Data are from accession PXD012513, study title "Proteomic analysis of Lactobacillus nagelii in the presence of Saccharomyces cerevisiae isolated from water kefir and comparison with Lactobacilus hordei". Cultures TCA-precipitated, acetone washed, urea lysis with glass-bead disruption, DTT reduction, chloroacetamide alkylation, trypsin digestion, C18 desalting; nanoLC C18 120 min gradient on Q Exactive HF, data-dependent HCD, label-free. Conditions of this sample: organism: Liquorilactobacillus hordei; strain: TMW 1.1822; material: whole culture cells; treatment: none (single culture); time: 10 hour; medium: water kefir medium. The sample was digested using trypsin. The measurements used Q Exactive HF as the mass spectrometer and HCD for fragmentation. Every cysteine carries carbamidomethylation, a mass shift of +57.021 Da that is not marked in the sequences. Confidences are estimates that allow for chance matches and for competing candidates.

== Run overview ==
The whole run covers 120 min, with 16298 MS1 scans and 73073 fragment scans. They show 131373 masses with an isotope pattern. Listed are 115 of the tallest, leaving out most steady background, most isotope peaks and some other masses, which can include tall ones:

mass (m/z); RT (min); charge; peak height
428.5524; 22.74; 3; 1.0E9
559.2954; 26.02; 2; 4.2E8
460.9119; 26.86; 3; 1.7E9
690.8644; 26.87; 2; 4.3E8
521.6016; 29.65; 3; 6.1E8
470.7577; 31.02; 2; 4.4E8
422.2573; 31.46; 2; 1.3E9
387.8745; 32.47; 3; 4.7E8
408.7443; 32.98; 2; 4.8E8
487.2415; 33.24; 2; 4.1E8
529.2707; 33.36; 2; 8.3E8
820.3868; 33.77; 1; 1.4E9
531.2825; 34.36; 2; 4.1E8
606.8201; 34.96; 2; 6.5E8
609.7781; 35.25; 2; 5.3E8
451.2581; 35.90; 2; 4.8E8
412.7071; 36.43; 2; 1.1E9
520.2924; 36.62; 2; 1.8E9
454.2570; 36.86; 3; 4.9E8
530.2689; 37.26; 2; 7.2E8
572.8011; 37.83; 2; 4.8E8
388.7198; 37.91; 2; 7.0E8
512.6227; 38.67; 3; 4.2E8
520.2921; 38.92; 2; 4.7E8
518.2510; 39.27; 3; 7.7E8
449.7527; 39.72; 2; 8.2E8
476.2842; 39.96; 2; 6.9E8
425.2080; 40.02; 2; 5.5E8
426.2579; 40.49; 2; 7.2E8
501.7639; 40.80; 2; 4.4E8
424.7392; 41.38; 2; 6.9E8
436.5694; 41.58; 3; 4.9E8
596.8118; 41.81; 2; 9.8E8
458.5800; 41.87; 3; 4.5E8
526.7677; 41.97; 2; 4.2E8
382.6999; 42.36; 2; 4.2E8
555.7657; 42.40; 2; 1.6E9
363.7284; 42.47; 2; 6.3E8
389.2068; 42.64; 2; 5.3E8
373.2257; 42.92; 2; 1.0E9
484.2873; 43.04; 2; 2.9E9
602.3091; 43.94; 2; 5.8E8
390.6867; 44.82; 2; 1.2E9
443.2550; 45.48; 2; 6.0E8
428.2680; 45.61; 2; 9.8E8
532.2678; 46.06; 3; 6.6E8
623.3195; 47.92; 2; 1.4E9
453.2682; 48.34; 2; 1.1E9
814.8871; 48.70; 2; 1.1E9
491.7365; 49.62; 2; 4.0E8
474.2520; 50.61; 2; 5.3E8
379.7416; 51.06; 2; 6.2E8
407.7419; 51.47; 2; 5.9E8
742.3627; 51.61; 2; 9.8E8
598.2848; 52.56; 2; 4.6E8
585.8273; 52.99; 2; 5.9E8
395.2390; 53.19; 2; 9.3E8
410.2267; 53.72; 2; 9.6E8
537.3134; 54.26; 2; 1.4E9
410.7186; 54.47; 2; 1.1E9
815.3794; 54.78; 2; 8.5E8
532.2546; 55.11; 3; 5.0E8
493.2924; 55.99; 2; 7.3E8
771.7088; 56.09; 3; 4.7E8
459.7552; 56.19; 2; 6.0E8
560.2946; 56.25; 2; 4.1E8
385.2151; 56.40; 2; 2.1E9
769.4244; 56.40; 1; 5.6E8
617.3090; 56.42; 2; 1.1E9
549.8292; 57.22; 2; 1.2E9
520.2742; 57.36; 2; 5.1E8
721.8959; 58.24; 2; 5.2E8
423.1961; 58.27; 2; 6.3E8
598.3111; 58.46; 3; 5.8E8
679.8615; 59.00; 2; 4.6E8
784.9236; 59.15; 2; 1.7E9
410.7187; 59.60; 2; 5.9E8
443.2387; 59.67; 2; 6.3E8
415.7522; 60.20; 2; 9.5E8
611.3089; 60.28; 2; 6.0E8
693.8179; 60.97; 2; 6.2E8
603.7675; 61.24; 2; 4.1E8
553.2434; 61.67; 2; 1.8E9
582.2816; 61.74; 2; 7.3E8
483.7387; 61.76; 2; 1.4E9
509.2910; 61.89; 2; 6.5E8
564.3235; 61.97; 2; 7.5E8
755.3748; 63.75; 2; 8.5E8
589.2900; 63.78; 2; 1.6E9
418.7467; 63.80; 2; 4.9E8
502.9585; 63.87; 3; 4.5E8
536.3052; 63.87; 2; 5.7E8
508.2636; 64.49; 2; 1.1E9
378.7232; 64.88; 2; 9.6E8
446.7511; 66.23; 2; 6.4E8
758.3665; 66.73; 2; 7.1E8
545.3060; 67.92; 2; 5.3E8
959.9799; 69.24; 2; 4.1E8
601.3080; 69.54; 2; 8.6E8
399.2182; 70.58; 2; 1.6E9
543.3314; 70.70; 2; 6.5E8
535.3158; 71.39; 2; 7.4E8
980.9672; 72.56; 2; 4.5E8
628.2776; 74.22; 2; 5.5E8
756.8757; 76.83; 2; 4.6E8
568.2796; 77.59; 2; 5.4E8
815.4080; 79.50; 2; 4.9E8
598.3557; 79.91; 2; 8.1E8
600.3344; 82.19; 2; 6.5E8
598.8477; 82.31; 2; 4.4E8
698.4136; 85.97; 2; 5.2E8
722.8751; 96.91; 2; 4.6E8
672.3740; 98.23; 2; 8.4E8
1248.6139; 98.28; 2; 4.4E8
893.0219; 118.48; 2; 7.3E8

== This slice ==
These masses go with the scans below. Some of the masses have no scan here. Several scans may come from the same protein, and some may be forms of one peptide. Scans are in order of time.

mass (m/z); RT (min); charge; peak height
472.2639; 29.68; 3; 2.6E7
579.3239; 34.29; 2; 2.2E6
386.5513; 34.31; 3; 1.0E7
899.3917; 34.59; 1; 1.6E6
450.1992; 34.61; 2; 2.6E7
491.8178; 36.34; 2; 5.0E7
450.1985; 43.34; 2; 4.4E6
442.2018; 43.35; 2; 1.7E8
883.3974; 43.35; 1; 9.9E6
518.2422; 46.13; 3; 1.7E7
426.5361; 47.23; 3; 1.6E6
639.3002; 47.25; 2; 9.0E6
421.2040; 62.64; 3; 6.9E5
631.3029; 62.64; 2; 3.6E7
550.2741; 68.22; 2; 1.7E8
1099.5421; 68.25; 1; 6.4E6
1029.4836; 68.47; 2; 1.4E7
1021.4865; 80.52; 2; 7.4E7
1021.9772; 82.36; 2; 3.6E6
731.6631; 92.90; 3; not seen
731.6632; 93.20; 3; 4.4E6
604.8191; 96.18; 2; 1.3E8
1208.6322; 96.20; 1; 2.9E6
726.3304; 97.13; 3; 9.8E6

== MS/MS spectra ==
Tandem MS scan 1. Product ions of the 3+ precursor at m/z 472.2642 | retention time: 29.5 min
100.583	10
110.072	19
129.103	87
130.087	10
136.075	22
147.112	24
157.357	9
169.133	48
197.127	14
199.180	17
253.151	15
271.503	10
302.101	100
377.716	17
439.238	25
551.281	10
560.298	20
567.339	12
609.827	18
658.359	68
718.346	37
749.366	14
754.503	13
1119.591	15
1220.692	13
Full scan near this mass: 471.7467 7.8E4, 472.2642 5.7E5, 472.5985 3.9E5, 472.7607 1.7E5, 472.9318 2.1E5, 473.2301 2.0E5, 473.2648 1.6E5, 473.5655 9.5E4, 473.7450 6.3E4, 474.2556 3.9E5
Putative IDs:
  VPVKEIEDTKEK (confidence 99%)
Source protein: Aminopeptidase (BSQ49_02740, A0A3S6QNL7, Liquorilactobacillus hordei)
Annotated peaks:
100.583	10	?
110.072	19	?
129.103	87	y1-H2O
130.087	10	y1-NH3
136.075	22	?
147.112	24	y1
157.357	9	?
169.133	48	a2
197.127	14	b2
199.180	17	?
253.151	15	y4²⁺
271.503	10	?
302.101	100	?
377.716	17	?
439.238	25	y11³⁺
551.281	10	?
560.298	20	y9²⁺
567.339	12	?
609.827	18	y10²⁺
658.359	68	y11²⁺
718.346	37	?
749.366	14	y6
754.503	13	?
1119.591	15	y9
1220.692	13	?

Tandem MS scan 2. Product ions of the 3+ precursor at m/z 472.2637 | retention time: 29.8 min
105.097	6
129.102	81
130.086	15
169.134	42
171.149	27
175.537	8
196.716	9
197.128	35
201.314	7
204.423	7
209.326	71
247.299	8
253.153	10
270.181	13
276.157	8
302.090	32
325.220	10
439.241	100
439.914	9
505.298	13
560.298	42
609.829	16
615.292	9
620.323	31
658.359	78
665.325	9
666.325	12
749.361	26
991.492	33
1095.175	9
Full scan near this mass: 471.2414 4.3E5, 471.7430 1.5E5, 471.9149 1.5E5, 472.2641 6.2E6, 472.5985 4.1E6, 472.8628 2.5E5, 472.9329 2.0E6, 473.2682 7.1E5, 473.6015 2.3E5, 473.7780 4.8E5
Same precursor as scan 1 and at about the same time. Recurring here: that scan's b2, y4²⁺, y6, y9²⁺, y10²⁺, y11²⁺ and y11³⁺.
Putative IDs:
  VPVKEIEDTKEK (confidence 99%)
Source protein: Aminopeptidase (BSQ49_02740, A0A3S6QNL7, Liquorilactobacillus hordei)
Annotated peaks:
105.097	6	?
129.102	81	y1-H2O
130.086	15	y1-NH3
169.134	42	a2
171.149	27	?
175.537	8	?
196.716	9	?
197.128	35	b2
201.314	7	?
204.423	7	?
209.326	71	?
247.299	8	?
253.153	10	y4²⁺
270.181	13	?
276.157	8	y2
302.090	32	?
325.220	10	?
439.241	100	y11³⁺
439.914	9	?
505.298	13	y4
560.298	42	y9²⁺
609.829	16	y10²⁺
615.292	9	?
620.323	31	y5
658.359	78	y11²⁺
665.325	9	?
666.325	12	?
749.361	26	y6
991.492	33	y8
1095.175	9	?

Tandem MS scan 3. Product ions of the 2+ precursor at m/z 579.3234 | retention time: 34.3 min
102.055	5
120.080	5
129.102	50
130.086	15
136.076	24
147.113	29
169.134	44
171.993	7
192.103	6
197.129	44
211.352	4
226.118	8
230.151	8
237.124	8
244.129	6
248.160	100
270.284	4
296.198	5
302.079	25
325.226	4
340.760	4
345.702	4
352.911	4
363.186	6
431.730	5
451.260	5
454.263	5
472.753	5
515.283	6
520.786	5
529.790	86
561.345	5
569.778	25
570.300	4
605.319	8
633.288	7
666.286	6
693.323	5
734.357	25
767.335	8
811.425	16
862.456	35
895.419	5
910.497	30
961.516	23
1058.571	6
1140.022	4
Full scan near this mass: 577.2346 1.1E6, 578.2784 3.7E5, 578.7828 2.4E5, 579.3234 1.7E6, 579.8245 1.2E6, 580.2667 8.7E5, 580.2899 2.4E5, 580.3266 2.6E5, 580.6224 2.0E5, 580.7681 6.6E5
Compared with scan 2, this peptide measures about 257.14 Da lighter. Shared peaks include that scan's b2. Moved by the same mass, divided by the ion's charge: that scan's y4 to 248.160 (y2 here), y5 to 363.186 (y3 here), y8 to 734.357 (y6 here), y9²⁺ to 431.730 (y7²⁺ here), y11²⁺ to 529.790 (y9²⁺ here).
Putative IDs:
  VPVKEIEDTK (confidence 99%)
Source protein: Aminopeptidase (BSQ49_02740, A0A3S6QNL7, Liquorilactobacillus hordei)
Annotated peaks:
102.055	5	imm(E)
120.080	5	?
129.102	50	y1-H2O
130.086	15	y1-NH3
136.076	24	?
147.113	29	y1
169.134	44	a2
171.993	7	?
192.103	6	?
197.129	44	b2
211.352	4	?
226.118	8	?
230.151	8	y2-H2O
237.124	8	?
244.129	6	?
248.160	100	y2
270.284	4	?
296.198	5	b3
302.079	25	?
325.226	4	int. PVK
340.760	4	?
345.702	4	?
352.911	4	?
363.186	6	y3
431.730	5	y7²⁺
451.260	5	?
454.263	5	int. PVKE
472.753	5	y8-NH3²⁺
515.283	6	?
520.786	5	y9-H2O²⁺
529.790	86	y9²⁺
561.345	5	?
569.778	25	?
570.300	4	?
605.319	8	y5
633.288	7	?
666.286	6	?
693.323	5	?
734.357	25	y6
767.335	8	?
811.425	16	?
862.456	35	y7
895.419	5	?
910.497	30	b8
961.516	23	y8
1058.571	6	y9
1140.022	4	?

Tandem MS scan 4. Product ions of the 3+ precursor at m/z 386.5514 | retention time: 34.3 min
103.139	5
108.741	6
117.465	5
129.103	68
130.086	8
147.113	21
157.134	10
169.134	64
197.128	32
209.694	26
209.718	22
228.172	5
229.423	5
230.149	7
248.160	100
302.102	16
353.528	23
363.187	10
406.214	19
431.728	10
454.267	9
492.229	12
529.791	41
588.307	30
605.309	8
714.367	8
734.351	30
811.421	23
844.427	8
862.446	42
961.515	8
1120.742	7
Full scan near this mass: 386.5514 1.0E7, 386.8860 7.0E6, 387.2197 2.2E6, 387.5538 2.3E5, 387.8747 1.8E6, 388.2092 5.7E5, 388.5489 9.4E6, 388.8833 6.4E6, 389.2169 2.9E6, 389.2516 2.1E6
Same neutral mass as scan 3, at another charge and at about the same time. Recurring here: that scan's y2, y3, y5, y6, y7, y7²⁺, y8 and y9²⁺.
Putative IDs:
  VPVKEIEDTK (confidence 99%)
Source protein: Aminopeptidase (BSQ49_02740, A0A3S6QNL7, Liquorilactobacillus hordei)
Annotated peaks:
103.139	5	?
108.741	6	?
117.465	5	?
129.103	68	y1-H2O
130.086	8	y1-NH3
147.113	21	y1
157.134	10	?
169.134	64	a2
197.128	32	b2
209.694	26	?
209.718	22	?
228.172	5	int. VK
229.423	5	?
230.149	7	y2-H2O
248.160	100	y2
302.102	16	?
353.528	23	y9³⁺
363.187	10	y3
406.214	19	?
431.728	10	y7²⁺
454.267	9	int. PVKE
492.229	12	y4
529.791	41	y9²⁺
588.307	30	?
605.309	8	y5
714.367	8	?
734.351	30	y6
811.421	23	?
844.427	8	y7-H2O
862.446	42	y7
961.515	8	y8
1120.742	7	?

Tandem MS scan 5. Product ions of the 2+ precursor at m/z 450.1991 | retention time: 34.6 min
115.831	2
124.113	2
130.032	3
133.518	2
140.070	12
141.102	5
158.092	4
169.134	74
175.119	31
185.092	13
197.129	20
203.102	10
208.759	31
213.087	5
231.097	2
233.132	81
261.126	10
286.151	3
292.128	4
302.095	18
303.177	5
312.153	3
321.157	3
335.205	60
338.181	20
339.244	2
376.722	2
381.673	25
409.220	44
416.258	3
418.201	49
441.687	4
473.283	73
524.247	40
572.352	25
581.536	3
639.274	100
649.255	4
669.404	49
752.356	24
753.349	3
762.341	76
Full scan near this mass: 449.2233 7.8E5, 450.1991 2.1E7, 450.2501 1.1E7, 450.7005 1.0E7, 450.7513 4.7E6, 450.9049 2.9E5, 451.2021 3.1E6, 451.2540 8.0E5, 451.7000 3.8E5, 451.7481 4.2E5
Putative IDs:
  M[Oxidation]LDDAYR (confidence 99%)
Source protein: Aminopeptidase (BSQ49_02740, A0A3S6QNL7, Liquorilactobacillus hordei)
Annotated peaks:
115.831	2	?
124.113	2	?
130.032	3	?
133.518	2	?
140.070	12	?
141.102	5	?
158.092	4	y1-NH3
169.134	74	?
175.119	31	y1
185.092	13	?
197.129	20	b2-CH4SO
203.102	10	?
208.759	31	?
213.087	5	?
231.097	2	?
233.132	81	a2
261.126	10	b2
286.151	3	?
292.128	4	?
302.095	18	?
303.177	5	?
312.153	3	b3-CH4SO
321.157	3	y2-NH3
335.205	60	?
338.181	20	y2
339.244	2	?
376.722	2	?
381.673	25	?
409.220	44	y3
416.258	3	?
418.201	49	precursor-CH4SO²⁺
441.687	4	precursor-NH3²⁺
473.283	73	?
524.247	40	y4
572.352	25	?
581.536	3	?
639.274	100	y5
649.255	4	?
669.404	49	?
752.356	24	y6
753.349	3	?
762.341	76	?

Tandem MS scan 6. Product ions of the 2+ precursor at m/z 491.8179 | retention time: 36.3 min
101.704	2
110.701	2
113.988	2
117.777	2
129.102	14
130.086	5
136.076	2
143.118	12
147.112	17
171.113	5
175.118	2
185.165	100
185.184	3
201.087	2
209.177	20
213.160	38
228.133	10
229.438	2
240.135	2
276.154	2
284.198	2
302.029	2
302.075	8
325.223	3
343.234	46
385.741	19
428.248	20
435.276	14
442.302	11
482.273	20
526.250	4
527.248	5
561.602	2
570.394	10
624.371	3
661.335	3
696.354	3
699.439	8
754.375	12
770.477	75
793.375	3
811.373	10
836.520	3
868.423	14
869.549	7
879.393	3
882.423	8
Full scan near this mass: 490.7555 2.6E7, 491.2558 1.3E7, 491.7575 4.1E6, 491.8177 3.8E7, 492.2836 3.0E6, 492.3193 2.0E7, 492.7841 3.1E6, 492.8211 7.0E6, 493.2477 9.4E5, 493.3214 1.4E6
Putative IDs:
  LVAEKVPVK (confidence 99%)
Source protein: Aminopeptidase (BSQ49_02740, A0A3S6QNL7, Liquorilactobacillus hordei)
Annotated peaks:
101.704	2	?
110.701	2	?
113.988	2	?
117.777	2	?
129.102	14	y1-H2O
130.086	5	y1-NH3
136.076	2	?
143.118	12	int. VA-CO
147.112	17	y1
171.113	5	int. VA
175.118	2	?
185.165	100	a2
185.184	3	?
201.087	2	int. AE
209.177	20	?
213.160	38	b2
228.133	10	?
229.438	2	?
240.135	2	?
276.154	2	?
284.198	2	b3
302.029	2	?
302.075	8	?
325.223	3	y3-H2O
343.234	46	y3
385.741	19	y7²⁺
428.248	20	int. VAEK
435.276	14	y8²⁺
442.302	11	y4
482.273	20	?
526.250	4	?
527.248	5	?
561.602	2	?
570.394	10	y5
624.371	3	?
661.335	3	?
696.354	3	?
699.439	8	y6
754.375	12	?
770.477	75	y7
793.375	3	?
811.373	10	?
836.520	3	b8
868.423	14	?
869.549	7	y8
879.393	3	?
882.423	8	?

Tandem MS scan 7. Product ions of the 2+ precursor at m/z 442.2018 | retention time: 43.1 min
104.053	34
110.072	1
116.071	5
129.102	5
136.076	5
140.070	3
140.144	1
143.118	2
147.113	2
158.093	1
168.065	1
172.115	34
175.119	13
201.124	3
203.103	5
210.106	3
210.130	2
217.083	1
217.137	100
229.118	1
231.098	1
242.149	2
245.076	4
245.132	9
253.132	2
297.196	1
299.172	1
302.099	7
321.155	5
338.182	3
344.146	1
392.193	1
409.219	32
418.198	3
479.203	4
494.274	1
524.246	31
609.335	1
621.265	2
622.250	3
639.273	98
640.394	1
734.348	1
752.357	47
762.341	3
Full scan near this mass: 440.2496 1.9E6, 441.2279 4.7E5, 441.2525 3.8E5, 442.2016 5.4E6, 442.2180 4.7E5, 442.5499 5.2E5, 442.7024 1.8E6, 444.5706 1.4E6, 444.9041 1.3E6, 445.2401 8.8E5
Compared with scan 5, this peptide measures about 15.99 Da lighter. Shared peaks include scan 5's y1, y2, y3, y4, y5 and y6. Shifted by that mass: scan 5's b2 to 245.132.
Putative IDs:
  MLDDAYR (confidence 99%)
Source protein: Aminopeptidase (BSQ49_02740, A0A3S6QNL7, Liquorilactobacillus hordei)
Annotated peaks:
104.053	34	imm(M)
110.072	1	?
116.071	5	?
129.102	5	?
136.076	5	imm(Y)
140.070	3	?
140.144	1	?
143.118	2	?
147.113	2	?
158.093	1	y1-NH3
168.065	1	?
172.115	34	?
175.119	13	y1
201.124	3	int. LD-CO
203.103	5	?
210.106	3	?
210.130	2	?
217.083	1	?
217.137	100	a2
229.118	1	int. LD
231.098	1	?
242.149	2	?
245.076	4	?
245.132	9	b2
253.132	2	?
297.196	1	?
299.172	1	?
302.099	7	int. DDA
321.155	5	y2-NH3
338.182	3	y2
344.146	1	int. LDD
392.193	1	y3-NH3
409.219	32	y3
418.198	3	?
479.203	4	?
494.274	1	?
524.246	31	y4
609.335	1	?
621.265	2	y5-H2O
622.250	3	y5-NH3
639.273	98	y5
640.394	1	?
734.348	1	y6-H2O
752.357	47	y6
762.341	3	?

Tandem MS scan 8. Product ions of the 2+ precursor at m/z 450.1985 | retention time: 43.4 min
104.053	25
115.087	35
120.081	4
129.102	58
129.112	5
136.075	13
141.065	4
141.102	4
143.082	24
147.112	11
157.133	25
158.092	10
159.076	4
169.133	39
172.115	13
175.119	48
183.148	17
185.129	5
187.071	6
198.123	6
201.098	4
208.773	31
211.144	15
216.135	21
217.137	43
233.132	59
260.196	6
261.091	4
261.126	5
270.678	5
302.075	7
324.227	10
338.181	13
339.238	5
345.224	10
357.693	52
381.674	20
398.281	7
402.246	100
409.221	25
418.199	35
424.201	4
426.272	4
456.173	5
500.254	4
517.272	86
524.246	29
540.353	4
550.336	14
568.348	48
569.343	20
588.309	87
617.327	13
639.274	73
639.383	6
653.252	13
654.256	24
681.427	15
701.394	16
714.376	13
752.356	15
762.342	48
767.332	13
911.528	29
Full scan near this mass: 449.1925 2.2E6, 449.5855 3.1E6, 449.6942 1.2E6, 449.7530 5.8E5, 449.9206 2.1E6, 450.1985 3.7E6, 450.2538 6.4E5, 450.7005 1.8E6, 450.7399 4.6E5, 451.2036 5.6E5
The same precursor as scan 5, but 9 min later. Recurring here: scan 5's b2, y1, y2, y3, y4, y5 and y6.
Putative IDs:
  M[Oxidation]LDDAYR (confidence 99%)
Source protein: Aminopeptidase (BSQ49_02740, A0A3S6QNL7, Liquorilactobacillus hordei)
Annotated peaks:
104.053	25	imm(M)
115.087	35	?
120.081	4	?
129.102	58	?
129.112	5	imm(R)
136.075	13	imm(Y)
141.065	4	?
141.102	4	?
143.082	24	?
147.112	11	?
157.133	25	?
158.092	10	y1-NH3
159.076	4	?
169.133	39	?
172.115	13	?
175.119	48	y1
183.148	17	?
185.129	5	?
187.071	6	?
198.123	6	?
201.098	4	?
208.773	31	?
211.144	15	?
216.135	21	?
217.137	43	?
233.132	59	a2
260.196	6	?
261.091	4	?
261.126	5	b2
270.678	5	?
302.075	7	?
324.227	10	?
338.181	13	y2
339.238	5	?
345.224	10	?
357.693	52	?
381.674	20	?
398.281	7	?
402.246	100	?
409.221	25	y3
418.199	35	precursor-CH4SO²⁺
424.201	4	?
426.272	4	?
456.173	5	?
500.254	4	?
517.272	86	?
524.246	29	y4
540.353	4	?
550.336	14	?
568.348	48	?
569.343	20	?
588.309	87	?
617.327	13	?
639.274	73	y5
639.383	6	?
653.252	13	?
654.256	24	?
681.427	15	?
701.394	16	?
714.376	13	?
752.356	15	y6
762.342	48	?
767.332	13	?
911.528	29	?

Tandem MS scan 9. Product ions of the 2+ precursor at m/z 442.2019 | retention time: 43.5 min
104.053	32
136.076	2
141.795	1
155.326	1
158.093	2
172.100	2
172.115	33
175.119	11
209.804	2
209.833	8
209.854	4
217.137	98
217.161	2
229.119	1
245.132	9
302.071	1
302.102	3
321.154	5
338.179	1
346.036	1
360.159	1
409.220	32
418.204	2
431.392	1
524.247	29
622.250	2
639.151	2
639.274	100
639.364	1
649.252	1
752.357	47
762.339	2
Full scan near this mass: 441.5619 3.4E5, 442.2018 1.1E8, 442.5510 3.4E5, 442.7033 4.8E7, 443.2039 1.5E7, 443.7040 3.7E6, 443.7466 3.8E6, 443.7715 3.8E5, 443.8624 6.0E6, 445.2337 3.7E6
The same precursor as scan 7 and at about the same time. Shared peaks include scan 7's b2, y1, y2, y3, y4, y5 and y6.
Putative IDs:
  MLDDAYR (confidence 99%)
Source protein: Aminopeptidase (BSQ49_02740, A0A3S6QNL7, Liquorilactobacillus hordei)
Annotated peaks:
104.053	32	imm(M)
136.076	2	imm(Y)
141.795	1	?
155.326	1	?
158.093	2	y1-NH3
172.100	2	?
172.115	33	?
175.119	11	y1
209.804	2	?
209.833	8	?
209.854	4	?
217.137	98	a2
217.161	2	?
229.119	1	int. LD
245.132	9	b2
302.071	1	?
302.102	3	?
321.154	5	y2-NH3
338.179	1	y2
346.036	1	?
360.159	1	b3
409.220	32	y3
418.204	2	?
431.392	1	?
524.247	29	y4
622.250	2	y5-NH3
639.151	2	?
639.274	100	y5
639.364	1	?
649.252	1	?
752.357	47	y6
762.339	2	?

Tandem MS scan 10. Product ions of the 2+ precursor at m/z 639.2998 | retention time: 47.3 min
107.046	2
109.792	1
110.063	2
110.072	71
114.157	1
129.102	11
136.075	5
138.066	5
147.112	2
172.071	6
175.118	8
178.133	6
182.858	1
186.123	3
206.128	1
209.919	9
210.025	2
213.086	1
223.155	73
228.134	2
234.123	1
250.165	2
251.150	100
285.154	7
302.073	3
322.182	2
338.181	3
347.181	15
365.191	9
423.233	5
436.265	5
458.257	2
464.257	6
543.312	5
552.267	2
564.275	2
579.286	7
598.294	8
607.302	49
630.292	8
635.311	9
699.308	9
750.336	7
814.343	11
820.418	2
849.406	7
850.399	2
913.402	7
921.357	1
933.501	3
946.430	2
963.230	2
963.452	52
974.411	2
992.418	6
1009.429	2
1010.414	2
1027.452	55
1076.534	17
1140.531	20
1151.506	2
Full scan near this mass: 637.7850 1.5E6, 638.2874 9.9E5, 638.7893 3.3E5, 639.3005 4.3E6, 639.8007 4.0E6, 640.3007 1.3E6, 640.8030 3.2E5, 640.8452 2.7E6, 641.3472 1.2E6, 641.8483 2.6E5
Putative IDs:
  HLNVDM[Oxidation]ETFR (confidence 99%)
Source protein: Aminopeptidase (BSQ49_02740, A0A3S6QNL7, Liquorilactobacillus hordei)
Annotated peaks:
107.046	2	?
109.792	1	?
110.063	2	?
110.072	71	imm(H)
114.157	1	?
129.102	11	?
136.075	5	?
138.066	5	?
147.112	2	?
172.071	6	?
175.118	8	y1
178.133	6	?
182.858	1	?
186.123	3	?
206.128	1	?
209.919	9	?
210.025	2	?
213.086	1	?
223.155	73	a2
228.134	2	int. LN
234.123	1	?
250.165	2	?
251.150	100	b2
285.154	7	?
302.073	3	?
322.182	2	y2
338.181	3	?
347.181	15	b3-H2O
365.191	9	b3
423.233	5	y3
436.265	5	a4
458.257	2	?
464.257	6	b4
543.312	5	?
552.267	2	?
564.275	2	?
579.286	7	b5
598.294	8	?
607.302	49	precursor-CH4SO²⁺
630.292	8	precursor-H2O²⁺
635.311	9	y5-CH4SO
699.308	9	y5
750.336	7	y6-CH4SO
814.343	11	y6
820.418	2	?
849.406	7	y7-CH4SO
850.399	2	?
913.402	7	y7
921.357	1	?
933.501	3	?
946.430	2	?
963.230	2	?
963.452	52	y8-CH4SO
974.411	2	?
992.418	6	?
1009.429	2	y8-H2O
1010.414	2	y8-NH3
1027.452	55	y8
1076.534	17	y9-CH4SO
1140.531	20	y9
1151.506	2	?
Probable second peptide in the scan: TDKINYPGIEK, 2+, precursor 639.34. Ions: y1 147.112, b4 458.257, y5 543.312, y7 820.418, y8 933.501

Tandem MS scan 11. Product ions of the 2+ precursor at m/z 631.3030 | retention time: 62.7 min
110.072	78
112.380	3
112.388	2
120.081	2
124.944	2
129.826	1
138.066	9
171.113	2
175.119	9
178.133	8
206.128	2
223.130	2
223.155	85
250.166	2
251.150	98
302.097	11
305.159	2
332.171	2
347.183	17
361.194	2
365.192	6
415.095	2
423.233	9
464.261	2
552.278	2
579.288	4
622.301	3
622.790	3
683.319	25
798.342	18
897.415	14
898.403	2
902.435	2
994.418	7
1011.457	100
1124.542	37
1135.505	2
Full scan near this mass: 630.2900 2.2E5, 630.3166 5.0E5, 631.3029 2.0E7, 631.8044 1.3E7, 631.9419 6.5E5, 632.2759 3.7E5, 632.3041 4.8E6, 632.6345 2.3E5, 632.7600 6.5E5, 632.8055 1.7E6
Against scan 10, the neutral mass is about 15.99 Da lighter. The peaks in common include that scan's b2, b3, b4, b5, y1 and y3. Shifted by that mass: that scan's y5 to 683.319, y6 to 798.342, y7 to 897.415, y8 to 1011.457, y9 to 1124.542.
Putative IDs:
  HLNVDMETFR (confidence 99%)
Source protein: Aminopeptidase (BSQ49_02740, A0A3S6QNL7, Liquorilactobacillus hordei)
Annotated peaks:
110.072	78	imm(H)
112.380	3	?
112.388	2	?
120.081	2	imm(F)
124.944	2	?
129.826	1	?
138.066	9	?
171.113	2	?
175.119	9	y1
178.133	8	?
206.128	2	?
223.130	2	?
223.155	85	a2
250.166	2	?
251.150	98	b2
302.097	11	?
305.159	2	y2-NH3
332.171	2	?
347.183	17	b3-H2O
361.194	2	?
365.192	6	b3
415.095	2	?
423.233	9	y3
464.261	2	b4
552.278	2	y4
579.288	4	b5
622.301	3	precursor-H2O²⁺
622.790	3	precursor-NH3²⁺
683.319	25	y5
798.342	18	y6
897.415	14	y7
898.403	2	?
902.435	2	?
994.418	7	y8-NH3
1011.457	100	y8
1124.542	37	y9
1135.505	2	?

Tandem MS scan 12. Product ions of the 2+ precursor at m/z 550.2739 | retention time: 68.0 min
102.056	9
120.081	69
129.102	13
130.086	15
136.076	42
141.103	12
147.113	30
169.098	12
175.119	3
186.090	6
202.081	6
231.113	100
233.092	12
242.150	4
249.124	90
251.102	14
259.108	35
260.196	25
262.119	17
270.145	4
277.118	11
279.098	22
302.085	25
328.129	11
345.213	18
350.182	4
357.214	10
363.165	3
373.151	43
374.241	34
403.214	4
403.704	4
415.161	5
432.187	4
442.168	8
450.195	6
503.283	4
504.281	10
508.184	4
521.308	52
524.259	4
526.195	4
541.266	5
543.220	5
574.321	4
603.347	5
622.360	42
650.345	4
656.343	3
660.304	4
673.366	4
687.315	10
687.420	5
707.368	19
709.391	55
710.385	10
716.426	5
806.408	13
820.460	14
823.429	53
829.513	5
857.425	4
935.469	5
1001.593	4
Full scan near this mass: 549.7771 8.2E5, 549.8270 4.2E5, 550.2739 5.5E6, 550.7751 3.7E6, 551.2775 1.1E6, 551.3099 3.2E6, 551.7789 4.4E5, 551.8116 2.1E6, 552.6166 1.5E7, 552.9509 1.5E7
Putative IDs:
  EFNSTFNLK (confidence 99%)
Source protein: Aminopeptidase (BSQ49_02740, A0A3S6QNL7, Liquorilactobacillus hordei)
Annotated peaks:
102.056	9	a1
120.081	69	imm(F)
129.102	13	y1-H2O
130.086	15	y1-NH3
136.076	42	?
141.103	12	?
147.113	30	y1
169.098	12	?
175.119	3	?
186.090	6	?
202.081	6	int. NS
231.113	100	?
233.092	12	?
242.150	4	?
249.124	90	a2
251.102	14	?
259.108	35	b2-H2O
260.196	25	y2
262.119	17	int. FN
270.145	4	?
277.118	11	b2
279.098	22	?
302.085	25	?
328.129	11	?
345.213	18	?
350.182	4	?
357.214	10	y3-NH3
363.165	3	a3
373.151	43	b3-H2O
374.241	34	y3
403.214	4	y7-H2O²⁺
403.704	4	y7-NH3²⁺
415.161	5	?
432.187	4	?
442.168	8	?
450.195	6	int. FNST
503.283	4	?
504.281	10	y4-NH3
508.184	4	?
521.308	52	y4
524.259	4	?
526.195	4	?
541.266	5	precursor-H2O²⁺
543.220	5	?
574.321	4	?
603.347	5	?
622.360	42	y5
650.345	4	?
656.343	3	?
660.304	4	?
673.366	4	?
687.315	10	?
687.420	5	?
707.368	19	?
709.391	55	y6
710.385	10	?
716.426	5	?
806.408	13	y7-NH3
820.460	14	?
823.429	53	y7
829.513	5	?
857.425	4	?
935.469	5	?
1001.593	4	?

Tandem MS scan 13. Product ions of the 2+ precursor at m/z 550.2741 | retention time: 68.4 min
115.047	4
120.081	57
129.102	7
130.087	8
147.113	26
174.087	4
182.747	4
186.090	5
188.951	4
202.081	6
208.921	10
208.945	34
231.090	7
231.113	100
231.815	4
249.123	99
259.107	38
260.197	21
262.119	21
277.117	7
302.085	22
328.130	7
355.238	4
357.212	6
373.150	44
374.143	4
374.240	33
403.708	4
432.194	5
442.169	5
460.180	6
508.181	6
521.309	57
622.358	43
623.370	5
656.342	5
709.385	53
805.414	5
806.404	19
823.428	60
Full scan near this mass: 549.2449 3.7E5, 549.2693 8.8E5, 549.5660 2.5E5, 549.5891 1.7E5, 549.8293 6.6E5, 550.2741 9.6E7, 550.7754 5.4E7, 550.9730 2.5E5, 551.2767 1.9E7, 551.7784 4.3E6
Same precursor as scan 12 and at about the same time. Shared peaks include scan 12's b2, y1, y2, y3, y4, y5, y6 and y7.
Putative IDs:
  EFNSTFNLK (confidence 99%)
Source protein: Aminopeptidase (BSQ49_02740, A0A3S6QNL7, Liquorilactobacillus hordei)
Annotated peaks:
115.047	4	?
120.081	57	imm(F)
129.102	7	y1-H2O
130.087	8	y1-NH3
147.113	26	y1
174.087	4	int. NS-CO
182.747	4	?
186.090	5	?
188.951	4	?
202.081	6	int. NS
208.921	10	?
208.945	34	?
231.090	7	?
231.113	100	?
231.815	4	?
249.123	99	a2
259.107	38	b2-H2O
260.197	21	y2
262.119	21	int. FN
277.117	7	b2
302.085	22	?
328.130	7	?
355.238	4	?
357.212	6	y3-NH3
373.150	44	b3-H2O
374.143	4	?
374.240	33	y3
403.708	4	y7-NH3²⁺
432.194	5	?
442.169	5	?
460.180	6	b4-H2O
508.181	6	?
521.309	57	y4
622.358	43	y5
623.370	5	?
656.342	5	?
709.385	53	y6
805.414	5	y7-H2O
806.404	19	y7-NH3
823.428	60	y7

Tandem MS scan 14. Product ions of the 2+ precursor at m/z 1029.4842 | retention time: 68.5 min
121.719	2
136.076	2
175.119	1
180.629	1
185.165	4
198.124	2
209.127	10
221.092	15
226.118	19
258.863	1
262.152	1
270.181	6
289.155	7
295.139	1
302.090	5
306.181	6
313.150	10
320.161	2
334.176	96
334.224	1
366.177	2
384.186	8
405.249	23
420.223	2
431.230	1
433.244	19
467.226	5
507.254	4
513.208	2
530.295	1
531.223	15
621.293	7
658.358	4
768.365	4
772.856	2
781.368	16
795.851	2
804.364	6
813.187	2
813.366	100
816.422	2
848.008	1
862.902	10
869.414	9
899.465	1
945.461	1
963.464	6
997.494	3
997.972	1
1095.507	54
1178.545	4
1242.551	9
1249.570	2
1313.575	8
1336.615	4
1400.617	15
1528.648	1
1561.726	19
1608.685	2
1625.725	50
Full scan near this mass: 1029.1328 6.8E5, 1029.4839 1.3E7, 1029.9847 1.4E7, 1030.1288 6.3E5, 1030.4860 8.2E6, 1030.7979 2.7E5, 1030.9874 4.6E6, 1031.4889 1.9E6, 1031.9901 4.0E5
Putative IDs:
  YGIVPQSAM[Oxidation]PETFNSSASR (confidence 99%)
Source protein: Aminopeptidase (BSQ49_02740, A0A3S6QNL7, Liquorilactobacillus hordei)
Annotated peaks:
121.719	2	?
136.076	2	imm(Y)
175.119	1	y1
180.629	1	?
185.165	4	?
198.124	2	int. PQ-CO
209.127	10	?
221.092	15	b2
226.118	19	int. PQ
258.863	1	?
262.152	1	y2
270.181	6	int. GIV
289.155	7	?
295.139	1	int. PQS-H2O
302.090	5	?
306.181	6	a3
313.150	10	int. PQS
320.161	2	?
334.176	96	b3
334.224	1	?
366.177	2	?
384.186	8	int. PQSA
405.249	23	a4
420.223	2	y4
431.230	1	?
433.244	19	b4
467.226	5	?
507.254	4	y5
513.208	2	?
530.295	1	b5
531.223	15	int. PQSAM[Oxidation]
621.293	7	y6
658.358	4	b6
768.365	4	y7
772.856	2	?
781.368	16	y15-CH4SO²⁺
795.851	2	?
804.364	6	y15-H2O²⁺
813.187	2	?
813.366	100	y15²⁺
816.422	2	b8
848.008	1	?
862.902	10	y16²⁺
869.414	9	y8
899.465	1	b9-CH4SO
945.461	1	b9-H2O
963.464	6	b9
997.494	3	?
997.972	1	?
1095.507	54	y10
1178.545	4	y11-CH4SO
1242.551	9	y11
1249.570	2	?
1313.575	8	y12
1336.615	4	y13-CH4SO
1400.617	15	y13
1528.648	1	y14
1561.726	19	y15-CH4SO
1608.685	2	y15-NH3
1625.725	50	y15

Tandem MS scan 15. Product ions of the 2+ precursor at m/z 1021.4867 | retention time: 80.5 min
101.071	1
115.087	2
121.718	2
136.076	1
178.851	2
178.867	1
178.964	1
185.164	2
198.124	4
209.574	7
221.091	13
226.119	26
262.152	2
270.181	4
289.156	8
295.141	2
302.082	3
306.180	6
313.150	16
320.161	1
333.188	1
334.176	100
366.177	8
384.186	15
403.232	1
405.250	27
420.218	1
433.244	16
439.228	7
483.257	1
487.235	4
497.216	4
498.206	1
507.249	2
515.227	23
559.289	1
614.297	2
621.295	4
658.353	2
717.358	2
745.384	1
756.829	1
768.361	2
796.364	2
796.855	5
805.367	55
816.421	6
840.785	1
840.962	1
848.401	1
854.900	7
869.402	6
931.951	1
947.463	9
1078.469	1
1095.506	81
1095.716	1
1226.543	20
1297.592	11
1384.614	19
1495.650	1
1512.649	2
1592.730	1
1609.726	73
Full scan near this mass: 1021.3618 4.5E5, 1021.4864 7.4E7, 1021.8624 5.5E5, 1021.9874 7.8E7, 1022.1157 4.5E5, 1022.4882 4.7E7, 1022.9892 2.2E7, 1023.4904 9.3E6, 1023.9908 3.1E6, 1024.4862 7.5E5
Relative to scan 14, this peptide measures about 15.99 Da lighter. The peaks in common include that scan's b8, y2, y4, y5, y6, y7, y8 and y10. Moved by the same mass: that scan's b9 to 947.463, y11 to 1226.543, y12 to 1297.592, y13 to 1384.614, y15 to 1609.726.
Putative IDs:
  YGIVPQSAMPETFNSSASR (confidence 99%)
Source protein: Aminopeptidase (BSQ49_02740, A0A3S6QNL7, Liquorilactobacillus hordei)
Annotated peaks:
101.071	1	imm(Q)
115.087	2	?
121.718	2	?
136.076	1	imm(Y)
178.851	2	?
178.867	1	?
178.964	1	?
185.164	2	?
198.124	4	int. PQ-CO
209.574	7	?
221.091	13	b2
226.119	26	int. PQ
262.152	2	y2
270.181	4	int. GIV
289.156	8	?
295.141	2	int. PQS-H2O
302.082	3	?
306.180	6	a3
313.150	16	int. PQS
320.161	1	?
333.188	1	y3
334.176	100	b3
366.177	8	?
384.186	15	int. PQSA
403.232	1	?
405.250	27	a4
420.218	1	y4
433.244	16	b4
439.228	7	?
483.257	1	?
487.235	4	?
497.216	4	?
498.206	1	?
507.249	2	y5
515.227	23	int. PQSAM
559.289	1	?
614.297	2	?
621.295	4	y6
658.353	2	b6
717.358	2	?
745.384	1	b7
756.829	1	y14²⁺
768.361	2	y7
796.364	2	y15-H2O²⁺
796.855	5	y15-NH3²⁺
805.367	55	y15²⁺
816.421	6	b8
840.785	1	?
840.962	1	?
848.401	1	?
854.900	7	y16²⁺
869.402	6	y8
931.951	1	?
947.463	9	b9
1078.469	1	y10-NH3
1095.506	81	y10
1095.716	1	?
1226.543	20	y11
1297.592	11	y12
1384.614	19	y13
1495.650	1	y14-NH3
1512.649	2	?
1592.730	1	?
1609.726	73	y15

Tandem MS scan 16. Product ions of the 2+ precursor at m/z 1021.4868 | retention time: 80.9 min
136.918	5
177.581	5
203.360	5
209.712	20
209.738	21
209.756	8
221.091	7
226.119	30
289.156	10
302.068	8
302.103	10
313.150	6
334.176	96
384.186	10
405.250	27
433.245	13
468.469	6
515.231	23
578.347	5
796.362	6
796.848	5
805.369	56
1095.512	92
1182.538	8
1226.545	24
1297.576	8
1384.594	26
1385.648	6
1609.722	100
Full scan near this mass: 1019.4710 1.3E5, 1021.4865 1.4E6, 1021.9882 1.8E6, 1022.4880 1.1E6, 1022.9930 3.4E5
The same precursor as scan 15 and at about the same time. Recurring here: that scan's b3, b4, y10, y11, y12, y13, y15 and y15²⁺.
Putative IDs:
  YGIVPQSAMPETFNSSASR (confidence 90%)
Source protein: Aminopeptidase (BSQ49_02740, A0A3S6QNL7, Liquorilactobacillus hordei)
Annotated peaks:
136.918	5	?
177.581	5	?
203.360	5	?
209.712	20	?
209.738	21	?
209.756	8	?
221.091	7	b2
226.119	30	int. PQ
289.156	10	?
302.068	8	?
302.103	10	?
313.150	6	int. PQS
334.176	96	b3
384.186	10	int. PQSA
405.250	27	a4
433.245	13	b4
468.469	6	?
515.231	23	int. PQSAM
578.347	5	?
796.362	6	y15-H2O²⁺
796.848	5	y15-NH3²⁺
805.369	56	y15²⁺
1095.512	92	y10
1182.538	8	?
1226.545	24	y11
1297.576	8	y12
1384.594	26	y13
1385.648	6	?
1609.722	100	y15

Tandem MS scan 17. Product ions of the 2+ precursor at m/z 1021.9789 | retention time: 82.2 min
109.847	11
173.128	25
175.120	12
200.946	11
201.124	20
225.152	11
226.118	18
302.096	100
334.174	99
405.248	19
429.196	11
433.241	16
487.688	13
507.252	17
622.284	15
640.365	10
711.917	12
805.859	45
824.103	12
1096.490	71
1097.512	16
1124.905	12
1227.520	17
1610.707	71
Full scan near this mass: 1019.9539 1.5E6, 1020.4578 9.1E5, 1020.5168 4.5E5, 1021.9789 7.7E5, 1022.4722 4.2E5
Compared with scan 16, this peptide measures about 0.98 Da heavier. The peaks in common include scan 16's b3 and b4. Moved by the same mass, divided by the ion's charge: that scan's y10 to 1096.490, y11 to 1227.520, y15 to 1610.707, y15²⁺ to 805.859.
Putative IDs:
  YGIVPQSAMPETFN[Deamidated]SSASR (confidence 90%)
Source protein: Aminopeptidase (BSQ49_02740, A0A3S6QNL7, Liquorilactobacillus hordei)
Annotated peaks:
109.847	11	?
173.128	25	?
175.120	12	y1
200.946	11	?
201.124	20	?
225.152	11	?
226.118	18	int. PQ
302.096	100	?
334.174	99	b3
405.248	19	a4
429.196	11	?
433.241	16	b4
487.688	13	?
507.252	17	y5
622.284	15	y6
640.365	10	?
711.917	12	?
805.859	45	y15²⁺
824.103	12	?
1096.490	71	y10
1097.512	16	?
1124.905	12	?
1227.520	17	y11
1610.707	71	y15

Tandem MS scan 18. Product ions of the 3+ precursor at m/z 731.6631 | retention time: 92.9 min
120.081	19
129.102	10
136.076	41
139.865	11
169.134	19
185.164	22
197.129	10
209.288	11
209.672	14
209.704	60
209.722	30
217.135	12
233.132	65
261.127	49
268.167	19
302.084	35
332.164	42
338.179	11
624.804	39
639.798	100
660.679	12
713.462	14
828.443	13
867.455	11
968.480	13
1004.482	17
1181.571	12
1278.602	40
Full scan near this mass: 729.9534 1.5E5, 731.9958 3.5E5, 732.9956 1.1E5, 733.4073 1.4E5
Putative IDs:
  M[Oxidation]LAYSFGEPPAHFDFEYR (confidence 60%)
Source protein: Aminopeptidase (BSQ49_02740, A0A3S6QNL7, Liquorilactobacillus hordei), if the peptide is right
Annotated peaks:
120.081	19	imm(F)
129.102	10	?
136.076	41	imm(Y)
139.865	11	?
169.134	19	?
185.164	22	?
197.129	10	b2-CH4SO
209.288	11	?
209.672	14	?
209.704	60	?
209.722	30	?
217.135	12	?
233.132	65	a2
261.127	49	b2
268.167	19	b3-CH4SO
302.084	35	?
332.164	42	b3
338.179	11	y2
624.804	39	?
639.798	100	y10²⁺
660.679	12	?
713.462	14	?
828.443	13	?
867.455	11	?
968.480	13	?
1004.482	17	?
1181.571	12	?
1278.602	40	y10

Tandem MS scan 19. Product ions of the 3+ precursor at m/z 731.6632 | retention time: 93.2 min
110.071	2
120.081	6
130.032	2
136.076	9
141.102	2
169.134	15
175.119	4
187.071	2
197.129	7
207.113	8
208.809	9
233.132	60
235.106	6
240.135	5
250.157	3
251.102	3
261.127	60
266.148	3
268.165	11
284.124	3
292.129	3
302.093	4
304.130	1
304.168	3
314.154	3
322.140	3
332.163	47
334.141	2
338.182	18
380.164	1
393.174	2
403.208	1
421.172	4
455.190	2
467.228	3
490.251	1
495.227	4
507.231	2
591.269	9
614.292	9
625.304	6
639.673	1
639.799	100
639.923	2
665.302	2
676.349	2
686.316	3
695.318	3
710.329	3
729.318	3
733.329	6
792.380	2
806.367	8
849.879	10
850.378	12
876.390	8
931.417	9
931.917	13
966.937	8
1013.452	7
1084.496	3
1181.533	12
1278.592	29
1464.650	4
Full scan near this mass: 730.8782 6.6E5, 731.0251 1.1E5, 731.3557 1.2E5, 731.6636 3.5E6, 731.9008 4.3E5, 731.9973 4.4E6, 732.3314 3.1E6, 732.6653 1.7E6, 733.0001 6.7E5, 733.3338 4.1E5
Putative IDs:
  M[Oxidation]LAYSFGEPPAHFDFEYR (confidence 99%)
Source protein: Aminopeptidase (BSQ49_02740, A0A3S6QNL7, Liquorilactobacillus hordei)
Annotated peaks:
110.071	2	imm(H)
120.081	6	imm(F)
130.032	2	?
136.076	9	imm(Y)
141.102	2	?
169.134	15	?
175.119	4	y1
187.071	2	int. GE
197.129	7	b2-CH4SO
207.113	8	int. AY-CO
208.809	9	?
233.132	60	a2
235.106	6	int. AY
240.135	5	?
250.157	3	?
251.102	3	int. YS
261.127	60	b2
266.148	3	int. PPA
268.165	11	b3-CH4SO
284.124	3	int. GEP
292.129	3	int. SFG
302.093	4	?
304.130	1	int. AYS-H2O
304.168	3	a3
314.154	3	b3-H2O
322.140	3	int. AYS
332.163	47	b3
334.141	2	int. FGE
338.182	18	y2
380.164	1	?
393.174	2	?
403.208	1	int. PPAH
421.172	4	int. SFGE
455.190	2	int. YSFG
467.228	3	y3
490.251	1	?
495.227	4	b4
507.231	2	y7²⁺
591.269	9	y9²⁺
614.292	9	y4
625.304	6	?
639.673	1	?
639.799	100	y10²⁺
639.923	2	?
665.302	2	int. PPAHFD
676.349	2	?
686.316	3	?
695.318	3	y11-H2O²⁺
710.329	3	precursor-CH4SO³⁺
729.318	3	b6
733.329	6	?
792.380	2	?
806.367	8	y13²⁺
849.879	10	y14²⁺
850.378	12	y14²⁺ isotope
876.390	8	y6
931.417	9	y15²⁺
931.917	13	y15²⁺ isotope
966.937	8	y16²⁺
1013.452	7	y7
1084.496	3	y8
1181.533	12	y9
1278.592	29	y10
1464.650	4	b13

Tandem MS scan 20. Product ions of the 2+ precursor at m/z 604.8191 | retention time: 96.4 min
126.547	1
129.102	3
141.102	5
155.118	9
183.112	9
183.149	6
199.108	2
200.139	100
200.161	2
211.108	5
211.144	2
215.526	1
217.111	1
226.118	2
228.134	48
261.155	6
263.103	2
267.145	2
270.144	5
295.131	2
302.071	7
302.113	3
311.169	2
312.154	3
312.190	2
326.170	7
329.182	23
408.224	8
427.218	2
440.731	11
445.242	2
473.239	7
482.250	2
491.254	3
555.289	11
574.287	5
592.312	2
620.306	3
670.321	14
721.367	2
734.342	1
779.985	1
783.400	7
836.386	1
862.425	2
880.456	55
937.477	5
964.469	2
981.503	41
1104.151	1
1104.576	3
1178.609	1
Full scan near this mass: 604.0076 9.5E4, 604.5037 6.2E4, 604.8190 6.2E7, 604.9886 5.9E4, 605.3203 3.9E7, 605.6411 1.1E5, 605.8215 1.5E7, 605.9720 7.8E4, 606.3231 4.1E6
Putative IDs:
  NITPIDFFNK (confidence 99%)
Source protein: Aminopeptidase (BSQ49_02740, A0A3S6QNL7, Liquorilactobacillus hordei)
Annotated peaks:
126.547	1	?
129.102	3	y1-H2O
141.102	5	?
155.118	9	?
183.112	9	?
183.149	6	int. PI-CO
199.108	2	int. TP
200.139	100	a2
200.161	2	?
211.108	5	b2-NH3
211.144	2	int. PI
215.526	1	?
217.111	1	?
226.118	2	?
228.134	48	b2
261.155	6	y2
263.103	2	int. DF
267.145	2	?
270.144	5	?
295.131	2	?
302.071	7	?
302.113	3	?
311.169	2	b3-H2O
312.154	3	b3-NH3
312.190	2	int. ITP
326.170	7	int. PID
329.182	23	b3
408.224	8	y3
427.218	2	int. TPID
440.731	11	y7²⁺
445.242	2	?
473.239	7	int. PIDF
482.250	2	y8-H2O²⁺
491.254	3	y8²⁺
555.289	11	y4
574.287	5	?
592.312	2	?
620.306	3	int. PIDFF
670.321	14	y5
721.367	2	?
734.342	1	?
779.985	1	?
783.400	7	y6
836.386	1	?
862.425	2	?
880.456	55	y7
937.477	5	?
964.469	2	y8-NH3
981.503	41	y8
1104.151	1	?
1104.576	3	?
1178.609	1	?

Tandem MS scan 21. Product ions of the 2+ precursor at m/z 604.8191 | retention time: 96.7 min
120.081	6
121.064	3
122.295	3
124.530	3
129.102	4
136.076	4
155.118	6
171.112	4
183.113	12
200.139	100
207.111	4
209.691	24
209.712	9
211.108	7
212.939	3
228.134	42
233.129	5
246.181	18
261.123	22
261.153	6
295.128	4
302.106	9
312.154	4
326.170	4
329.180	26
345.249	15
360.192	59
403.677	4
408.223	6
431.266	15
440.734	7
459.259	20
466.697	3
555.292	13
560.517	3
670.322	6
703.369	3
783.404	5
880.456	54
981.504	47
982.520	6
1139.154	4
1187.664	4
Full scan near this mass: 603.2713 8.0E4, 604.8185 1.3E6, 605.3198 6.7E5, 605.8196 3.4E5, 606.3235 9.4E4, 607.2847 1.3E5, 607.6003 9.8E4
Same precursor as scan 20 and at about the same time. Shared peaks include scan 20's y2, y3, y4, y5, y6, y7, y7²⁺ and y8.
Putative IDs:
  NITPIDFFNK (confidence 99%)
Source protein: Aminopeptidase (BSQ49_02740, A0A3S6QNL7, Liquorilactobacillus hordei)
Annotated peaks:
120.081	6	imm(F)
121.064	3	?
122.295	3	?
124.530	3	?
129.102	4	y1-H2O
136.076	4	?
155.118	6	?
171.112	4	?
183.113	12	?
200.139	100	a2
207.111	4	?
209.691	24	?
209.712	9	?
211.108	7	b2-NH3
212.939	3	?
228.134	42	b2
233.129	5	?
246.181	18	?
261.123	22	?
261.153	6	y2
295.128	4	?
302.106	9	?
312.154	4	b3-NH3
326.170	4	int. PID
329.180	26	b3
345.249	15	?
360.192	59	?
403.677	4	?
408.223	6	y3
431.266	15	?
440.734	7	y7²⁺
459.259	20	?
466.697	3	?
555.292	13	y4
560.517	3	?
670.322	6	y5
703.369	3	?
783.404	5	y6
880.456	54	y7
981.504	47	y8
982.520	6	?
1139.154	4	?
1187.664	4	?

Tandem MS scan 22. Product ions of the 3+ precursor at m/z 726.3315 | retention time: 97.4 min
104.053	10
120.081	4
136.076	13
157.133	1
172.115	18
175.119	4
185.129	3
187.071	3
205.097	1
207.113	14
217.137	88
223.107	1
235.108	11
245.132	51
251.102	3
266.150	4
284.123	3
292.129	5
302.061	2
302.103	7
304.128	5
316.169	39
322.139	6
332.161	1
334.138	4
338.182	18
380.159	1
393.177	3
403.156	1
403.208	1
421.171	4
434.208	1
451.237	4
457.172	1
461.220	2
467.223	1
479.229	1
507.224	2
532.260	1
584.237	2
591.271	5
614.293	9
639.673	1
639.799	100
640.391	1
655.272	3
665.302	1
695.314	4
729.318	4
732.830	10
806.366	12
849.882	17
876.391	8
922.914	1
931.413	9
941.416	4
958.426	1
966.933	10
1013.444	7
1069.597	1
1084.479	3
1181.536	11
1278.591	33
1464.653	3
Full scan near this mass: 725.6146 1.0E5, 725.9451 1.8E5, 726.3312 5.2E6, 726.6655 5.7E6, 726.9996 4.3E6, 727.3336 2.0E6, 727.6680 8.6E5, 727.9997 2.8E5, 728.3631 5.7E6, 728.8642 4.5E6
Against scan 19, the neutral mass is about 16.00 Da lighter. Recurring here: that scan's y9, y9²⁺, y10, y10²⁺, y13²⁺, y14²⁺, y15²⁺ and y16²⁺. Shifted by that mass: scan 19's b2 to 245.132, b3 to 316.169, b4 to 479.229.
Putative IDs:
  MLAYSFGEPPAHFDFEYR (confidence 99%)
Source protein: Aminopeptidase (BSQ49_02740, A0A3S6QNL7, Liquorilactobacillus hordei)
Annotated peaks:
104.053	10	imm(M)
120.081	4	imm(F)
136.076	13	imm(Y)
157.133	1	int. LA-CO
172.115	18	?
175.119	4	y1
185.129	3	int. LA
187.071	3	int. GE
205.097	1	int. FG
207.113	14	int. AY-CO
217.137	88	a2
223.107	1	int. YS-CO
235.108	11	int. AY
245.132	51	b2
251.102	3	int. YS
266.150	4	int. PPA
284.123	3	int. GEP
292.129	5	int. SFG
302.061	2	?
302.103	7	?
304.128	5	int. AYS-H2O
316.169	39	b3
322.139	6	int. AYS
332.161	1	?
334.138	4	int. FGE
338.182	18	y2
380.159	1	?
393.177	3	?
403.156	1	?
403.208	1	int. PPAH
421.171	4	int. SFGE
434.208	1	?
451.237	4	a4
457.172	1	?
461.220	2	b4-H2O
467.223	1	y3
479.229	1	b4
507.224	2	y7²⁺
532.260	1	?
584.237	2	?
591.271	5	y9²⁺
614.293	9	y4
639.673	1	?
639.799	100	y10²⁺
640.391	1	?
655.272	3	?
665.302	1	int. PPAHFD
695.314	4	b6-H2O
729.318	4	y5
732.830	10	y12²⁺
806.366	12	y13²⁺
849.882	17	y14²⁺
876.391	8	y6
922.914	1	?
931.413	9	y15²⁺
941.416	4	?
958.426	1	y16-NH3²⁺
966.933	10	y16²⁺
1013.444	7	y7
1069.597	1	?
1084.479	3	y8
1181.536	11	y9
1278.591	33	y10
1464.653	3	y12

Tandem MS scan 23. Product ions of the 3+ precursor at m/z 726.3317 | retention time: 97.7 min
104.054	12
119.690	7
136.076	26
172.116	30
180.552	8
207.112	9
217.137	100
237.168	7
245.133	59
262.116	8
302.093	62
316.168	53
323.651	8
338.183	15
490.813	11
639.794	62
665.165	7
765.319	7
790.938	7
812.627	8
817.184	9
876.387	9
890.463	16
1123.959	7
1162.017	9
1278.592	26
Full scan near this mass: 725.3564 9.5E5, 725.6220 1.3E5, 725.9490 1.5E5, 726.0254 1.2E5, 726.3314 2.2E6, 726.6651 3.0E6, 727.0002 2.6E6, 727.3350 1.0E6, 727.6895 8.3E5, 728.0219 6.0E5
The same precursor as scan 22 and at about the same time. Shared peaks include scan 22's b2, b3, y2, y6, y10 and y10²⁺.
Putative IDs:
  MLAYSFGEPPAHFDFEYR (confidence 90%)
Source protein: Aminopeptidase (BSQ49_02740, A0A3S6QNL7, Liquorilactobacillus hordei)
Annotated peaks:
104.054	12	imm(M)
119.690	7	?
136.076	26	imm(Y)
172.116	30	?
180.552	8	?
207.112	9	?
217.137	100	a2
237.168	7	?
245.133	59	b2
262.116	8	?
302.093	62	?
316.168	53	b3
323.651	8	?
338.183	15	y2
490.813	11	?
639.794	62	y10²⁺
665.165	7	?
765.319	7	?
790.938	7	?
812.627	8	?
817.184	9	?
876.387	9	y6
890.463	16	?
1123.959	7	?
1162.017	9	?
1278.592	26	y10

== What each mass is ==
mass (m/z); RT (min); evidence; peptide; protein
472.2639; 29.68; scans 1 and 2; VPVKEIEDTKEK; Aminopeptidase (A0A3S6QNL7)
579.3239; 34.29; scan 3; VPVKEIEDTK; Aminopeptidase (A0A3S6QNL7)
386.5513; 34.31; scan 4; VPVKEIEDTK; Aminopeptidase (A0A3S6QNL7)
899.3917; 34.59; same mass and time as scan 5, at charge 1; M[Oxidation]LDDAYR; Aminopeptidase (A0A3S6QNL7)
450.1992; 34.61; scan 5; M[Oxidation]LDDAYR; Aminopeptidase (A0A3S6QNL7)
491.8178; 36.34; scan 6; LVAEKVPVK; Aminopeptidase (A0A3S6QNL7)
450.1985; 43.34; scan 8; M[Oxidation]LDDAYR; Aminopeptidase (A0A3S6QNL7)
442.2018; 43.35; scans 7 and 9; MLDDAYR; Aminopeptidase (A0A3S6QNL7)
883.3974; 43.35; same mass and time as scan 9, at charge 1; MLDDAYR; Aminopeptidase (A0A3S6QNL7)
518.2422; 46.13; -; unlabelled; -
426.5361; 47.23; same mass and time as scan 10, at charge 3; HLNVDM[Oxidation]ETFR; Aminopeptidase (A0A3S6QNL7)
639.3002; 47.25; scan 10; HLNVDM[Oxidation]ETFR; Aminopeptidase (A0A3S6QNL7)
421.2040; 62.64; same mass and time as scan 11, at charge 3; HLNVDMETFR; Aminopeptidase (A0A3S6QNL7)
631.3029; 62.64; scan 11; HLNVDMETFR; Aminopeptidase (A0A3S6QNL7)
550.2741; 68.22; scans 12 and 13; EFNSTFNLK; Aminopeptidase (A0A3S6QNL7)
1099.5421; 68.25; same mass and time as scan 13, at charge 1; EFNSTFNLK; Aminopeptidase (A0A3S6QNL7)
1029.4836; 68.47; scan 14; YGIVPQSAM[Oxidation]PETFNSSASR; Aminopeptidase (A0A3S6QNL7)
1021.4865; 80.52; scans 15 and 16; YGIVPQSAMPETFNSSASR; Aminopeptidase (A0A3S6QNL7)
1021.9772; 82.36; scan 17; YGIVPQSAMPETFN[Deamidated]SSASR; Aminopeptidase (A0A3S6QNL7)
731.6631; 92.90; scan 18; M[Oxidation]LAYSFGEPPAHFDFEYR (uncertain); Aminopeptidase (A0A3S6QNL7), if the peptide is right
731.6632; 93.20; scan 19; M[Oxidation]LAYSFGEPPAHFDFEYR; Aminopeptidase (A0A3S6QNL7)
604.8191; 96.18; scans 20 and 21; NITPIDFFNK; Aminopeptidase (A0A3S6QNL7)
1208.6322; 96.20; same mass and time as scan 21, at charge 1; NITPIDFFNK; Aminopeptidase (A0A3S6QNL7)
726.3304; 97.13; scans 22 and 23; MLAYSFGEPPAHFDFEYR; Aminopeptidase (A0A3S6QNL7)

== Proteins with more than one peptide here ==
- Scans 1, 2, 3, 4, 5, 6, 7, 8, 9, 10, 11, 12, 13, 14, 15, 16, 17, 19, 20, 21, 22 and 23: 9 peptides of Aminopeptidase (BSQ49_02740, A0A3S6QNL7, Liquorilactobacillus hordei). These scans cover residues 153-180, 191-232, 243-252 and 294-303 of its 444 residues. Scan 18 may belong here too.